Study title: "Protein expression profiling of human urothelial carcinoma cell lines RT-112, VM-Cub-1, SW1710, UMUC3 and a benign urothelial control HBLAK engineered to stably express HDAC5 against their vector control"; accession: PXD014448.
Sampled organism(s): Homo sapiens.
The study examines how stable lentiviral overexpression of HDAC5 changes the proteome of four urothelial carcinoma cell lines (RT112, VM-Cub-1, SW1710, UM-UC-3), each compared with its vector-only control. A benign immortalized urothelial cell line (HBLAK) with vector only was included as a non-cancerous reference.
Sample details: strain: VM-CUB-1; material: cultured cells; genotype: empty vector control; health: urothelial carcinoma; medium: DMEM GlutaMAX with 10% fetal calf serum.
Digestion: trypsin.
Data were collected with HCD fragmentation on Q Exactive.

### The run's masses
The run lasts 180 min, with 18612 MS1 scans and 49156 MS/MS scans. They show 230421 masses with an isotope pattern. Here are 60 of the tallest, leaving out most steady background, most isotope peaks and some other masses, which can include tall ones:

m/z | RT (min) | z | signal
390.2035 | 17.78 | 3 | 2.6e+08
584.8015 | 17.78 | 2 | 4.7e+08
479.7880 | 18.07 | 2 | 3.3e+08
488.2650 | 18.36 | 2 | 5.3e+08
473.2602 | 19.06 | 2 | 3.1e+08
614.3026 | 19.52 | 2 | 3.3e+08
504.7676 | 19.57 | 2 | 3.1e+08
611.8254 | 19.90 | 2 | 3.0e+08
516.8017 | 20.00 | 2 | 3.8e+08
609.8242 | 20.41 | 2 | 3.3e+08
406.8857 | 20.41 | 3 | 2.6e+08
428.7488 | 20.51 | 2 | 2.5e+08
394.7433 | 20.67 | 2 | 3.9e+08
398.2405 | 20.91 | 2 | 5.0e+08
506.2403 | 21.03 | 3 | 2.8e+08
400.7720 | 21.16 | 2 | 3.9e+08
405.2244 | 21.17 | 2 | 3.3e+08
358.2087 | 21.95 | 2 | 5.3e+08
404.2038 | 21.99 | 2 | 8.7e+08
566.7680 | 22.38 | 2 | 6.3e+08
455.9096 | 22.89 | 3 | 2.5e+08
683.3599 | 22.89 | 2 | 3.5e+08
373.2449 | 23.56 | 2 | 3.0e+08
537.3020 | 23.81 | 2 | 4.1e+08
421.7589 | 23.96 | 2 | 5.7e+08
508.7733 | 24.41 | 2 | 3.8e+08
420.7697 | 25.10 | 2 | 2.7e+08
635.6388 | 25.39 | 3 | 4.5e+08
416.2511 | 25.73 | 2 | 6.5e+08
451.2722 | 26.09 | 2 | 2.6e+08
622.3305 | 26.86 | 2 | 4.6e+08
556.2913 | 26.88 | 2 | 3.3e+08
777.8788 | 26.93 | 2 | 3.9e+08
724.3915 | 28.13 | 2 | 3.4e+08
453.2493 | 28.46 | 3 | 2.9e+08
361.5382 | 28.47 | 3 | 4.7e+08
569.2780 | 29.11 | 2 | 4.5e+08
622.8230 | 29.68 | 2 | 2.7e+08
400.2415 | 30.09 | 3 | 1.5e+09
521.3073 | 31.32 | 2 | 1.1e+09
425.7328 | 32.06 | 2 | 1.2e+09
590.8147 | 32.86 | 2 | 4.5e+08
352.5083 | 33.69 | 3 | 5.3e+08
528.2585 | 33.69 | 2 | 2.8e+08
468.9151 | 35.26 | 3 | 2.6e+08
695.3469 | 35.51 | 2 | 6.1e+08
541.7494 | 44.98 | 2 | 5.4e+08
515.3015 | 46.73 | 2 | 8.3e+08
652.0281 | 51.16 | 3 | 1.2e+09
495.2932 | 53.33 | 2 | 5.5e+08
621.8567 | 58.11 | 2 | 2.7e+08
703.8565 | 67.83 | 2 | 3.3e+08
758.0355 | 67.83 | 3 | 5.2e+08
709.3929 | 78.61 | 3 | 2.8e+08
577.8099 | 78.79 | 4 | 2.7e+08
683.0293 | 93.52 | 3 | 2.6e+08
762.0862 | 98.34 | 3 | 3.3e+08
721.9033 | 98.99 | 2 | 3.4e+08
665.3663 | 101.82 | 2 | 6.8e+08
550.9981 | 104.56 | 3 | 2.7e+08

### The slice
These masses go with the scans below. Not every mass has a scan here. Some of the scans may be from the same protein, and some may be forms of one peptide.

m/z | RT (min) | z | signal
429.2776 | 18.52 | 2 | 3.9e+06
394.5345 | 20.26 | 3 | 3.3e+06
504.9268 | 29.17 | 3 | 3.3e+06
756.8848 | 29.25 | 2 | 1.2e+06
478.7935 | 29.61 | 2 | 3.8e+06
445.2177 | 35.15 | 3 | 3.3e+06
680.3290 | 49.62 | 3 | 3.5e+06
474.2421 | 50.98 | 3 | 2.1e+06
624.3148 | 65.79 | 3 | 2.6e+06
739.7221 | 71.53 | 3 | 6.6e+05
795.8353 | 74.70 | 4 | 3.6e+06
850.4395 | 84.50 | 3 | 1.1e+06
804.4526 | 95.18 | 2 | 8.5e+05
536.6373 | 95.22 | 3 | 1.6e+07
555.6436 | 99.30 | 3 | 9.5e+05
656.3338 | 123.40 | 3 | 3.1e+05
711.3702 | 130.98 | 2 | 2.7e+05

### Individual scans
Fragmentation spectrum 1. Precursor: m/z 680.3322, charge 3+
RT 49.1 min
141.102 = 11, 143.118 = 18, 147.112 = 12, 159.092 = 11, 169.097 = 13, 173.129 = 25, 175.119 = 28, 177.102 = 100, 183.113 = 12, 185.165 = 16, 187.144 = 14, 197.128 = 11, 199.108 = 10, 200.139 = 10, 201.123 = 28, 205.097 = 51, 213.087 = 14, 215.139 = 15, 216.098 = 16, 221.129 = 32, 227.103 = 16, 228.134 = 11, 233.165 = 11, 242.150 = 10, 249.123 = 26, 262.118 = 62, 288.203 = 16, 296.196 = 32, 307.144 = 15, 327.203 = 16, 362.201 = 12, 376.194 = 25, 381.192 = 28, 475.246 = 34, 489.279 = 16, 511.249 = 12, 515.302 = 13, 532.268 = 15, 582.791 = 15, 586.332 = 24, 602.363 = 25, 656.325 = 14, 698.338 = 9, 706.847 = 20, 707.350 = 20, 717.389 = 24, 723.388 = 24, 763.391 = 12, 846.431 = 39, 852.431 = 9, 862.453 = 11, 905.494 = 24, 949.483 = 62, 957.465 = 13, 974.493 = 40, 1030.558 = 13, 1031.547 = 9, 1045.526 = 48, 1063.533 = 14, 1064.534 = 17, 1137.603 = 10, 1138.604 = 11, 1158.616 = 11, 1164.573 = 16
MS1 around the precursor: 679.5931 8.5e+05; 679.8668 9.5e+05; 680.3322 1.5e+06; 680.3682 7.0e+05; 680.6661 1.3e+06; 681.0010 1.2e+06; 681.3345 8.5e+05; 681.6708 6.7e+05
Fragment ions: nothing assigned
Hits: no confident match

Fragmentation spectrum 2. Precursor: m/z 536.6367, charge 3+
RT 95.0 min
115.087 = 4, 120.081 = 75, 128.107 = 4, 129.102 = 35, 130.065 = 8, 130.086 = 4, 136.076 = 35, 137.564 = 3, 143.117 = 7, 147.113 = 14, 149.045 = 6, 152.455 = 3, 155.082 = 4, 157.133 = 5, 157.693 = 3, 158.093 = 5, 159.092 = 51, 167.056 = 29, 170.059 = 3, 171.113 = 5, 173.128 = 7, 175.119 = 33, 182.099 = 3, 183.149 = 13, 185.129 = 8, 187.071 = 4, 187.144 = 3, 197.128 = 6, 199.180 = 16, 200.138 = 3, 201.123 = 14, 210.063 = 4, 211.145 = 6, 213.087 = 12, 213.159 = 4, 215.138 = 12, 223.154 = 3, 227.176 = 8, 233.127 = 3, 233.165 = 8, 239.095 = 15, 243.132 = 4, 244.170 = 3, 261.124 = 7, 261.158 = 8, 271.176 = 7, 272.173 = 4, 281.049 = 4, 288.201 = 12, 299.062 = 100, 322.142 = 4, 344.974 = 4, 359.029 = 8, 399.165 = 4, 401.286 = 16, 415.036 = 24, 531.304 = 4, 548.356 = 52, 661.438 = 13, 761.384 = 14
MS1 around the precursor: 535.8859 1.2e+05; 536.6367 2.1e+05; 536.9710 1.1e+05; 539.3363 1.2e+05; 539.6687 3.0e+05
Fragment ions: 120.081 is Imm-F, 136.076 is Imm-Y, 158.093 is y(1)-NH3, 159.092 is Imm-W, 175.119 is y(1), 199.180 is internal-LL-CO, 211.145 is b(2)-NH3, 213.087 is internal-PD, 227.176 is internal-LL, 233.165 is internal-IF-CO, 261.158 is internal-IF, 271.176 is y(2)-NH3, 288.201 is y(2), 322.142 is internal-GYT, 399.165 is internal-PDW, 401.286 is y(3), 548.356 is y(4), 661.438 is y(5), 761.384 is b(7)
Hits: {"KVGYTPDWIFLLR": "almost certain, 99%"}
From: Clathrin heavy chain 1 (CLTC, Q00610) (or a close relative)

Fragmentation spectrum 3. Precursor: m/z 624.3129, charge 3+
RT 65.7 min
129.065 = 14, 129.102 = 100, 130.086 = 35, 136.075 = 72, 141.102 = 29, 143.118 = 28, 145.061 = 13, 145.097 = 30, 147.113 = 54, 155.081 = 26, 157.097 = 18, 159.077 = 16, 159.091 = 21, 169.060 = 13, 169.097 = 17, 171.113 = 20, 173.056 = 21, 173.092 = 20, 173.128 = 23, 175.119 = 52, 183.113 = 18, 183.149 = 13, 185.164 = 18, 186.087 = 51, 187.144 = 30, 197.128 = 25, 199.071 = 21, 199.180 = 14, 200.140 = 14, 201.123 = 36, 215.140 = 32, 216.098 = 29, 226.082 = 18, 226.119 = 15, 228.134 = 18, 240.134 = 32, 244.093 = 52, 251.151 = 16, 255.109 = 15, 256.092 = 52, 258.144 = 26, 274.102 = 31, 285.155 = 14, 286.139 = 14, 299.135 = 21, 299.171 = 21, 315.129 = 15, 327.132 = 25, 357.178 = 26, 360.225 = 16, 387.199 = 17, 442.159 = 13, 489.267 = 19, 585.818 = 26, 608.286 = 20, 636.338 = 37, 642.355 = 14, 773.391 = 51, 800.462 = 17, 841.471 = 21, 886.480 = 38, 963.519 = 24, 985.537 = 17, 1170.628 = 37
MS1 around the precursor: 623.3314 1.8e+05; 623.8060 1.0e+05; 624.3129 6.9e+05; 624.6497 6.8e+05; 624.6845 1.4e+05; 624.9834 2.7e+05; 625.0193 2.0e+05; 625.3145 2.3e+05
Fragment ions: 129.102 is y(1)-H2O, 130.086 is y(1)-NH3, 145.061 is a(2), 147.113 is y(1), 173.056 is b(2), 256.092 is b(3)-H2O, 274.102 is b(3), 285.155 is internal-GQV, 299.171 is internal-IGQ, 315.129 is internal-ANE, 327.132 is b(4)-H2O, 357.178 is internal-NEI, 360.225 is y(3), 387.199 is y(6)++, 442.159 is b(5)-NH3, 489.267 is y(4), 585.818 is y(10)++, 636.338 is y(5), 642.355 is y(11)++, 773.391 is y(6), 886.480 is y(7), 985.537 is y(8), 1170.628 is y(10)
Hits: {"GDTANEIGQVLHFENVK": "almost certain, 99%"}
From: Serpin B5 (SERPINB5, P36952)

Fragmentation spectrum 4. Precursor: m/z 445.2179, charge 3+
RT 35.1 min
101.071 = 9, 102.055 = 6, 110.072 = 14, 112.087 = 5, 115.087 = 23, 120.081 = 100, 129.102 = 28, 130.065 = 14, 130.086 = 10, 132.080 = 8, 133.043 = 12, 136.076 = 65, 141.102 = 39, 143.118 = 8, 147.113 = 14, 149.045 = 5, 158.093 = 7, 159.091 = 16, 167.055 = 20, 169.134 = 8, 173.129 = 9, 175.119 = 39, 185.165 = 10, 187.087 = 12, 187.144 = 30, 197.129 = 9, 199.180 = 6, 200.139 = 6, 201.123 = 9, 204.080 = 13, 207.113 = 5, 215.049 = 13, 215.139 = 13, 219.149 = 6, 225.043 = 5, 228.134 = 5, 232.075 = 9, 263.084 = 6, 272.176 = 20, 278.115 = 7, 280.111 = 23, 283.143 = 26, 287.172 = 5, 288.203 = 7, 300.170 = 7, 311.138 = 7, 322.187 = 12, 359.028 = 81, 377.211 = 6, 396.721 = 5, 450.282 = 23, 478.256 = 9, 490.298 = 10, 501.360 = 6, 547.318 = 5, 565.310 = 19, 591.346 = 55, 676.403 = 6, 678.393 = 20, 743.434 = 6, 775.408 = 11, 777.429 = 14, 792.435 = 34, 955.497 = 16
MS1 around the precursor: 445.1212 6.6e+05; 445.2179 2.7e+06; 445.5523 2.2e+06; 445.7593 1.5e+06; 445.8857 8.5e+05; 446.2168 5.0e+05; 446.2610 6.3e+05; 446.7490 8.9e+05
Fragment ions: 112.087 is Imm-R-NH3, 120.081 is Imm-F, 133.043 is Imm-C(cam), 136.076 is Imm-Y, 158.093 is y(1)-NH3, 175.119 is y(1), 204.080 is a(2), 232.075 is b(2), 322.187 is y(2), 396.721 is y(6)++, 450.282 is y(3), 478.256 is y(7)++, 565.310 is y(4), 678.393 is y(5), 775.408 is y(6)-NH3, 792.435 is y(6), 955.497 is y(7)
Hits: {"AC[Carbamidomethyl]FYNLDKFR": "almost certain, 99%"}
From: Splicing factor 45 (RBM17, Q96I25)

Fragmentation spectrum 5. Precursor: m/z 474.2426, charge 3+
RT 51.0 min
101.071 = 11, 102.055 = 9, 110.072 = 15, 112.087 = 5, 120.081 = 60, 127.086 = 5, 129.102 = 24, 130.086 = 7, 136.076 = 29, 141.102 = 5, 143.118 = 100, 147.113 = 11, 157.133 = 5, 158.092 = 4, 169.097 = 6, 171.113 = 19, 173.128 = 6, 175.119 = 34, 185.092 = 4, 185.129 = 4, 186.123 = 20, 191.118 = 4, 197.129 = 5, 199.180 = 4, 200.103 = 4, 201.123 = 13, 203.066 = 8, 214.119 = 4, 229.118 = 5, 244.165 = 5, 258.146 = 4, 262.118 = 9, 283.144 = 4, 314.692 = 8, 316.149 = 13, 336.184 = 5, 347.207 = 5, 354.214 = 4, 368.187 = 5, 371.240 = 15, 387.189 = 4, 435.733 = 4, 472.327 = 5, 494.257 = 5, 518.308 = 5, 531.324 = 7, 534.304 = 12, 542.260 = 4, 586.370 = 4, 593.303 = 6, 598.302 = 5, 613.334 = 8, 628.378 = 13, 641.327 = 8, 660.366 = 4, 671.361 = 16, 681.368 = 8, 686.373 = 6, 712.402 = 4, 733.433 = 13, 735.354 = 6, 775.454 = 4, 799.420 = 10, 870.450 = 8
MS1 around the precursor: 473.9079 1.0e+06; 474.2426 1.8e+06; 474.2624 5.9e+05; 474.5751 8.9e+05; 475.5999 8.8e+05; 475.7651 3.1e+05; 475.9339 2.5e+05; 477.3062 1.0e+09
Fragment ions: nothing assigned
Hits: not identified

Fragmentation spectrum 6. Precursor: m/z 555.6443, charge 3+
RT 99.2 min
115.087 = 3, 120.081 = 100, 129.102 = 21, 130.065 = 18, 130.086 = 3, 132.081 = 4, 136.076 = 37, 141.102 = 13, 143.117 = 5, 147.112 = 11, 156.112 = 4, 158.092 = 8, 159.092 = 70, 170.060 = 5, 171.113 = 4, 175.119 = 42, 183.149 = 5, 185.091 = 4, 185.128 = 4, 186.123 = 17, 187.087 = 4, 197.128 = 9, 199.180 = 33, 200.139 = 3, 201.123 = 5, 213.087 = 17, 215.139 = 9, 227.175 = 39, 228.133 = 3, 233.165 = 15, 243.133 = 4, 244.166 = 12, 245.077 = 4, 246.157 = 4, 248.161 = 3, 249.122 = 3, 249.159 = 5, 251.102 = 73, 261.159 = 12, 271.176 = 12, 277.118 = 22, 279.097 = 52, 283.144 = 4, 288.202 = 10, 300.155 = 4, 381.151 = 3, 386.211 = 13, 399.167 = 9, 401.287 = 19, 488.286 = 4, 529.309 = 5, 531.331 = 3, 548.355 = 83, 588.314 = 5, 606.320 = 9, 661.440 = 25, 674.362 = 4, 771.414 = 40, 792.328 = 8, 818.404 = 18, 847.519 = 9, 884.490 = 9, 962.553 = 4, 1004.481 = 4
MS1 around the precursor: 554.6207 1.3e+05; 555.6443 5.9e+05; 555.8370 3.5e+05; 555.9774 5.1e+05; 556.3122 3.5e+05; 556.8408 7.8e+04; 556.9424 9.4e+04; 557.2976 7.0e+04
Compared with scan 2, the neutral mass is about 57.02 Da heavier. The peaks in common include that scan's y(1), y(2), y(3), y(4) and y(5). Moved by the same mass: that scan's b(7) to 818.404.
Fragment ions: 120.081 is Imm-F, 136.076 is Imm-Y, 158.092 is y(1)-NH3, 159.092 is Imm-W, 175.119 is y(1), 185.091 is internal-PD-CO, 186.123 is b(1), 199.180 is internal-LL-CO, 213.087 is internal-PD, 227.175 is internal-LL, 233.165 is internal-IF-CO, 261.159 is internal-IF, 271.176 is y(2)-NH3, 288.202 is y(2), 399.167 is internal-PDW, 401.287 is y(3), 531.331 is y(4)-NH3, 548.355 is y(4), 588.314 is b(5)-H2O, 606.320 is b(5), 661.440 is y(5), 818.404 is b(7), 847.519 is y(6), 962.553 is y(7), 1004.481 is b(8)
Hits: {"[Carbamidomethyl]-KVGYTPDWIFLLR": "more likely than not, 65%", "K[Carbamidomethyl]VGYTPDWIFLLR": "less likely, 15%"}
Positional isomers that this scan does not fully resolve.
From: Clathrin heavy chain 1 (CLTC, Q00610) (or a close relative), if the peptide is right

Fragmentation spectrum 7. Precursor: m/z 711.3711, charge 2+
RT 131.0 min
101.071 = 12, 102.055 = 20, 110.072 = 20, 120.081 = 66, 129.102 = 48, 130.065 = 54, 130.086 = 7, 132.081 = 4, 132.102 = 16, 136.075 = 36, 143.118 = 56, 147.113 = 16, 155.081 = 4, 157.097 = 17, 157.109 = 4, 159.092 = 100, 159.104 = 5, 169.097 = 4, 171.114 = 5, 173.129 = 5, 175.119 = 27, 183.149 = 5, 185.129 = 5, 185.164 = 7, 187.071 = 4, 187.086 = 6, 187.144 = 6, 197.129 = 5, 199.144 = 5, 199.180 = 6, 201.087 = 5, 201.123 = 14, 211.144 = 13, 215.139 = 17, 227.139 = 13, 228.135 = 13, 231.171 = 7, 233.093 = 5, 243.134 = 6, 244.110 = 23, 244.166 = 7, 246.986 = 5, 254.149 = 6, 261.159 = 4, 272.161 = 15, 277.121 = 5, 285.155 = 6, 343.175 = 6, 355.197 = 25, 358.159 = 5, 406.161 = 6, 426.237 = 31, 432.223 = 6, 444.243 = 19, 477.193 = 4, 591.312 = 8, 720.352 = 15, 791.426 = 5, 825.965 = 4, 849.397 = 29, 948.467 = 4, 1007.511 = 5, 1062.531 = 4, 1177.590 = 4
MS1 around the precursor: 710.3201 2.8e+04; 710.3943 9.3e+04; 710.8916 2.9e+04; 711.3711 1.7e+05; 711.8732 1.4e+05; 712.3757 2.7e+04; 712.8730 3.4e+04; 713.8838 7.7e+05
Fragment ions: 102.055 is Imm-E, 120.081 is Imm-F, 129.102 is internal-GV-CO, 132.102 is y(1), 143.118 is a(1), 157.097 is internal-GV, 159.092 is Imm-W, 171.114 is b(1), 231.171 is y(2), 244.110 is internal-WG, 244.166 is a(2), 254.149 is b(2)-H2O, 272.161 is b(2), 343.175 is internal-VWG, 355.197 is b(3)-H2O, 358.159 is internal-EEV, 406.161 is internal-FEE, 426.237 is b(4)-H2O, 444.243 is b(4), 591.312 is b(5), 720.352 is b(6), 849.397 is b(7), 948.467 is b(8)
Hits: {"[Carbamidomethyl]-LTTAFEEVWGVI": "highly likely, 90%"}
From: Ribosomal RNA small subunit methyltransferase NEP1 (EMG1, Q92979)

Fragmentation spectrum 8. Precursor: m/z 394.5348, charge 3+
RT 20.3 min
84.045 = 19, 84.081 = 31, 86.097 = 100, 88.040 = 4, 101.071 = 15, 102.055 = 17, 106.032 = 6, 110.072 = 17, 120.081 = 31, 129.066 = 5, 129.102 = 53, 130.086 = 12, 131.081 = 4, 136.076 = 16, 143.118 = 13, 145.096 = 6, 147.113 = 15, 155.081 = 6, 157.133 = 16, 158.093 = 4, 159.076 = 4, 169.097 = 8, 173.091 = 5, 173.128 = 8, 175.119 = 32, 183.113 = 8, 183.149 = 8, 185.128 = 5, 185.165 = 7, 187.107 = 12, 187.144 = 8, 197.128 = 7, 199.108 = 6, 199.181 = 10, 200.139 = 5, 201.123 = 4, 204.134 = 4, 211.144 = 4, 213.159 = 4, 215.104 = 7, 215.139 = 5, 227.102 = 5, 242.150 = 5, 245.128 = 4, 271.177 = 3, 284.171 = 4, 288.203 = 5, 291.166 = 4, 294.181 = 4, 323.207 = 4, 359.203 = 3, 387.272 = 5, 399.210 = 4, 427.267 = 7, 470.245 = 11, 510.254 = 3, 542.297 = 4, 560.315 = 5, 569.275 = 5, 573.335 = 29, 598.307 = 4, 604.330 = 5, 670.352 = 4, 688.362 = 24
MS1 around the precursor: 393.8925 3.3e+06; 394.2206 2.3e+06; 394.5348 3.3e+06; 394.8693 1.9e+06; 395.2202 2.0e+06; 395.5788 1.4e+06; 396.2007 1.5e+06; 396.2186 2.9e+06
Fragment ions: 84.045 is Imm-Q-NH3, 101.071 is a(1), 110.072 is Imm-H, 158.093 is y(1)-NH3, 175.119 is y(1), 399.210 is y(6)++
Hits: {"QQQNRSQHR": "highly likely, 90%"}
From: Protein PAT1 homolog 1 (PATL1, Q86TB9)

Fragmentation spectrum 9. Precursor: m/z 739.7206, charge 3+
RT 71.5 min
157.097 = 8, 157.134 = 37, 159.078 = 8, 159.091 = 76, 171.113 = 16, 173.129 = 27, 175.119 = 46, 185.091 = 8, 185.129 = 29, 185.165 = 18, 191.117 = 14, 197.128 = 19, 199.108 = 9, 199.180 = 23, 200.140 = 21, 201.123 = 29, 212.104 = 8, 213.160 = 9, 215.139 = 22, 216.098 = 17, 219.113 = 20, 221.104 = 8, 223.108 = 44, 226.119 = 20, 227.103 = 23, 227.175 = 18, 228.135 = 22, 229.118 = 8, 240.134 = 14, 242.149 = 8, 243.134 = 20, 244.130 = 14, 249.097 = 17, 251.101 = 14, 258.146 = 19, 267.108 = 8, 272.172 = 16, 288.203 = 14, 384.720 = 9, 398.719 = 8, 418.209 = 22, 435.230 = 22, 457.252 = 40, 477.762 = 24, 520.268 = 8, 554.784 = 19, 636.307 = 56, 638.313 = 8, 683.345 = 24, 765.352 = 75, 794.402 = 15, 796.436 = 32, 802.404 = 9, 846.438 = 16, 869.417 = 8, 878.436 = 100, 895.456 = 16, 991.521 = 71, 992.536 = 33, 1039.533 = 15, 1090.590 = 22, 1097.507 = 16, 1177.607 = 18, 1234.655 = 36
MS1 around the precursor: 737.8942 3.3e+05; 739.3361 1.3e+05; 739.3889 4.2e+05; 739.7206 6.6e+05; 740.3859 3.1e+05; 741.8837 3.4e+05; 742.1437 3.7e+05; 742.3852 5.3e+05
Fragment ions: 159.091 is Imm-W, 175.119 is y(1), 226.119 is internal-GSV-H2O, 244.130 is internal-GSV, 418.209 is y(3)-NH3, 435.230 is y(3), 636.307 is y(5), 765.352 is y(6), 878.436 is y(7), 991.521 is y(8), 1090.590 is y(9), 1177.607 is y(10), 1234.655 is y(11)
Hits: {"RK[Carboxymethyl]DPELWGSVLLESNPYR": "more likely than not, 65%"}
From: Clathrin heavy chain 1 (CLTC, Q00610), if the peptide is right

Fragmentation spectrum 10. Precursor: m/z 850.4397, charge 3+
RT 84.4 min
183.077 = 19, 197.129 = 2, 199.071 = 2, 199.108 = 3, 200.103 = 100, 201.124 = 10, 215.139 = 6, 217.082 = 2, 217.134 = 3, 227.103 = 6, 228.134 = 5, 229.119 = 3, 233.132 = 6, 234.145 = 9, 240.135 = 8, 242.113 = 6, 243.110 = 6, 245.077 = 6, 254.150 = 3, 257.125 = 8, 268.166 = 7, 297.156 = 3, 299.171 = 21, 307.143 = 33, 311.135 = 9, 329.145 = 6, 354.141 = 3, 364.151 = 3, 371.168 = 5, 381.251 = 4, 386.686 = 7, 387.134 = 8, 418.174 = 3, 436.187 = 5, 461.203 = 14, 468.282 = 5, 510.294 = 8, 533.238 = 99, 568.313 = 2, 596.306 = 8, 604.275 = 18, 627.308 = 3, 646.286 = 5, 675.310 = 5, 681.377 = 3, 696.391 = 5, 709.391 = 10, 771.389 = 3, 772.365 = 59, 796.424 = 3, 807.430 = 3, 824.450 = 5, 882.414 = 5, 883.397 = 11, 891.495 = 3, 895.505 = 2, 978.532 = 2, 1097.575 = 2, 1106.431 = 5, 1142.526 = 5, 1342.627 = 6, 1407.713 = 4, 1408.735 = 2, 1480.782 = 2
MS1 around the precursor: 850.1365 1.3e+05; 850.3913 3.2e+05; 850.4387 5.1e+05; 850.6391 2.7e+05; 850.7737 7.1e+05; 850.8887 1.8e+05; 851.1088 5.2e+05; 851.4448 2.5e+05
Fragment ions: 183.077 is b(2)-NH3, 197.129 is internal-VP, 199.108 is internal-PE-CO, 200.103 is b(2), 201.124 is internal-LS, 227.103 is internal-PE, 228.134 is internal-QV, 240.135 is internal-PAA, 242.113 is internal-PGS, 243.110 is internal-NQ, 254.150 is internal-VPG, 257.125 is internal-QQ, 268.166 is internal-PGL, 297.156 is internal-QPA, 299.171 is b(3), 307.143 is y(2), 329.145 is internal-PGSS, 371.168 is internal-NQQ, 381.251 is internal-PGLL, 386.686 is y(7)++, 387.134 is internal-PEC[Carbamidomethyl], 418.174 is y(3)-H2O, 436.187 is y(3), 468.282 is internal-PGLLS, 533.238 is y(4), 604.275 is y(5), 627.308 is b(7), 675.310 is y(6), 772.365 is y(7), 882.414 is y(8)-H2O, 883.397 is y(8)-NH3, 1142.526 is y(10)
Hits: {"AQVPGSSPGLLSLSLNQQPAAPEC[Carbamidomethyl]K": "highly likely, 90%"}
From: THO complex subunit 6 (THOC6, Q86W42)

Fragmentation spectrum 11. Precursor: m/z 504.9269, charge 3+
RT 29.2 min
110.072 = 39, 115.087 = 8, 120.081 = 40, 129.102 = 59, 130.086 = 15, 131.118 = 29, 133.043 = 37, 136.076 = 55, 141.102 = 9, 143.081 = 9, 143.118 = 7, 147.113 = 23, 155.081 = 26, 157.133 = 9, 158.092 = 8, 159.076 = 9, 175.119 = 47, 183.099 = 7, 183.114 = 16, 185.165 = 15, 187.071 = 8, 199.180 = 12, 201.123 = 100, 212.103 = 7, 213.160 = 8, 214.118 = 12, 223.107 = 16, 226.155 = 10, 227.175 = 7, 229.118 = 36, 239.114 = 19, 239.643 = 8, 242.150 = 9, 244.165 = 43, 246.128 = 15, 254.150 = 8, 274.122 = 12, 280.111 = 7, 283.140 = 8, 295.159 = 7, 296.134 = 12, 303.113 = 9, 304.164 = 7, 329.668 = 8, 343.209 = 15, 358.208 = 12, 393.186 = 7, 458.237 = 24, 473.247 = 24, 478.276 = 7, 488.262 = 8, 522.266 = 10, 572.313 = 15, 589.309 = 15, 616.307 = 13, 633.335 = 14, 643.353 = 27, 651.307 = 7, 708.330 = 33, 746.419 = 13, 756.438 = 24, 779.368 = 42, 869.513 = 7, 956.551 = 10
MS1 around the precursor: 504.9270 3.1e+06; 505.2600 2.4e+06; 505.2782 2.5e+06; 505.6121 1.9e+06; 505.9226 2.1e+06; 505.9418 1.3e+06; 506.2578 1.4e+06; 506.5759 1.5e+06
Fragment ions: 110.072 is Imm-H, 120.081 is Imm-F, 129.102 is y(1)-H2O, 130.086 is y(1)-NH3, 133.043 is Imm-C(cam), 147.113 is y(1), 226.155 is y(2)-H2O, 239.114 is b(2), 244.165 is y(2), 295.159 is b(6)-H2O++, 296.134 is b(3), 304.164 is b(6)++, 358.208 is y(3), 393.186 is b(4), 488.262 is b(5)-H2O, 589.309 is b(6)-H2O, 616.307 is y(5)-NH3, 633.335 is y(5), 746.419 is y(6)
Hits: {"HTGPITC[Carbamidomethyl]LQFNPK": "almost certain, 99%"}
From: WD repeat-containing protein 82 (WDR82, Q6UXN9)

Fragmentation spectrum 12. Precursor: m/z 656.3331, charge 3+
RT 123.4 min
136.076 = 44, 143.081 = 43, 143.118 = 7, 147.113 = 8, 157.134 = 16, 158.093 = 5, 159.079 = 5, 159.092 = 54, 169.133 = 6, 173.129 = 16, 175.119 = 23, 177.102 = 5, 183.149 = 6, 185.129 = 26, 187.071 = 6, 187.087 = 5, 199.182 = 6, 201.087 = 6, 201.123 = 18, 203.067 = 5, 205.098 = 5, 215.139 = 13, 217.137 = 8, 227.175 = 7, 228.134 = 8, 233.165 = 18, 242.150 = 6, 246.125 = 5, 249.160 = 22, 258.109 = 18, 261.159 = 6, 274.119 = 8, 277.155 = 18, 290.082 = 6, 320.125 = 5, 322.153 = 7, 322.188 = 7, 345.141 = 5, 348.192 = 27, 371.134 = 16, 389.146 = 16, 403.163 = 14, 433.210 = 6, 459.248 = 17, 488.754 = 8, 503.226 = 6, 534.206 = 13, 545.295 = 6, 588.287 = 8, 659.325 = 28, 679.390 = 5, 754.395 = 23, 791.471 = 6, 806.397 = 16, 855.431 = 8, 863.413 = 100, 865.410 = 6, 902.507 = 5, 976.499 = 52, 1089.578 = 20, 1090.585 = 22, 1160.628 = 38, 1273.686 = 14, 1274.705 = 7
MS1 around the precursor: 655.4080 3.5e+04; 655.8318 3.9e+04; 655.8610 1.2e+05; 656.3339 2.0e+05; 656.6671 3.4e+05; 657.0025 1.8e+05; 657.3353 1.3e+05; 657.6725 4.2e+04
Fragment ions: 136.076 is Imm-Y, 143.081 is b(2), 157.134 is internal-LA-CO, 158.093 is y(1)-NH3, 159.092 is Imm-W, 175.119 is y(1), 177.102 is internal-GF-CO, 185.129 is internal-LA, 187.071 is internal-AD, 199.182 is internal-LL-CO, 201.087 is internal-AE, 203.067 is internal-DS, 205.098 is internal-GF, 227.175 is internal-LL, 246.125 is internal-SW-CO, 249.160 is internal-YL-CO, 258.109 is b(3), 274.119 is internal-SW, 277.155 is internal-YL, 322.188 is y(2), 345.141 is b(4), 348.192 is internal-YLA, 371.134 is internal-DSW-H2O, 389.146 is internal-DSW, 459.248 is y(3), 488.754 is y(8)++, 545.295 is y(9)++, 588.287 is y(4), 659.325 is y(5), 806.397 is y(6), 855.431 is y(14)++, 863.413 is y(7), 976.499 is y(8), 1089.578 is y(9), 1090.585 is y(9) isotope, 1160.628 is y(10), 1273.686 is y(11)
Hits: {"AADSWYLALLGFAEHFR": "almost certain, 99%"}
From: MAU2 chromatid cohesion factor homolog (MAU2, Q9Y6X3)

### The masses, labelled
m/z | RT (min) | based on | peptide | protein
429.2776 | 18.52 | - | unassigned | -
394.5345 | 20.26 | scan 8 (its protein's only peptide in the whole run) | QQQNRSQHR | PATL1 (rests on one peptide)
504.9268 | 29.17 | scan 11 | HTGPITC[Carbamidomethyl]LQFNPK | WDR82
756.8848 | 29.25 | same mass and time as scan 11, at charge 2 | HTGPITC[Carbamidomethyl]LQFNPK | WDR82
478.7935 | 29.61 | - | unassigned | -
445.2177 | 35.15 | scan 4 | AC[Carbamidomethyl]FYNLDKFR | RBM17
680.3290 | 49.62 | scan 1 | unassigned | -
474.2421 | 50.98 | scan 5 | unassigned | -
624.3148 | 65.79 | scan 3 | GDTANEIGQVLHFENVK | SERPINB5
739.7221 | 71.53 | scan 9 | RK[Carboxymethyl]DPELWGSVLLESNPYR (uncertain) | CLTC, if the peptide is right
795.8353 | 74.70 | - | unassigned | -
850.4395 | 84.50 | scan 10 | AQVPGSSPGLLSLSLNQQPAAPEC[Carbamidomethyl]K | THOC6
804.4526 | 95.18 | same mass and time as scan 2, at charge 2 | KVGYTPDWIFLLR | CLTC (or a close relative)
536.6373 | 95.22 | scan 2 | KVGYTPDWIFLLR | CLTC (or a close relative)
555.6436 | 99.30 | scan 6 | [Carbamidomethyl]-KVGYTPDWIFLLR (uncertain) | CLTC (or a close relative), if the peptide is right
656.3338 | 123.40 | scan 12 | AADSWYLALLGFAEHFR | MAU2
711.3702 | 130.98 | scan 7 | [Carbamidomethyl]-LTTAFEEVWGVI | EMG1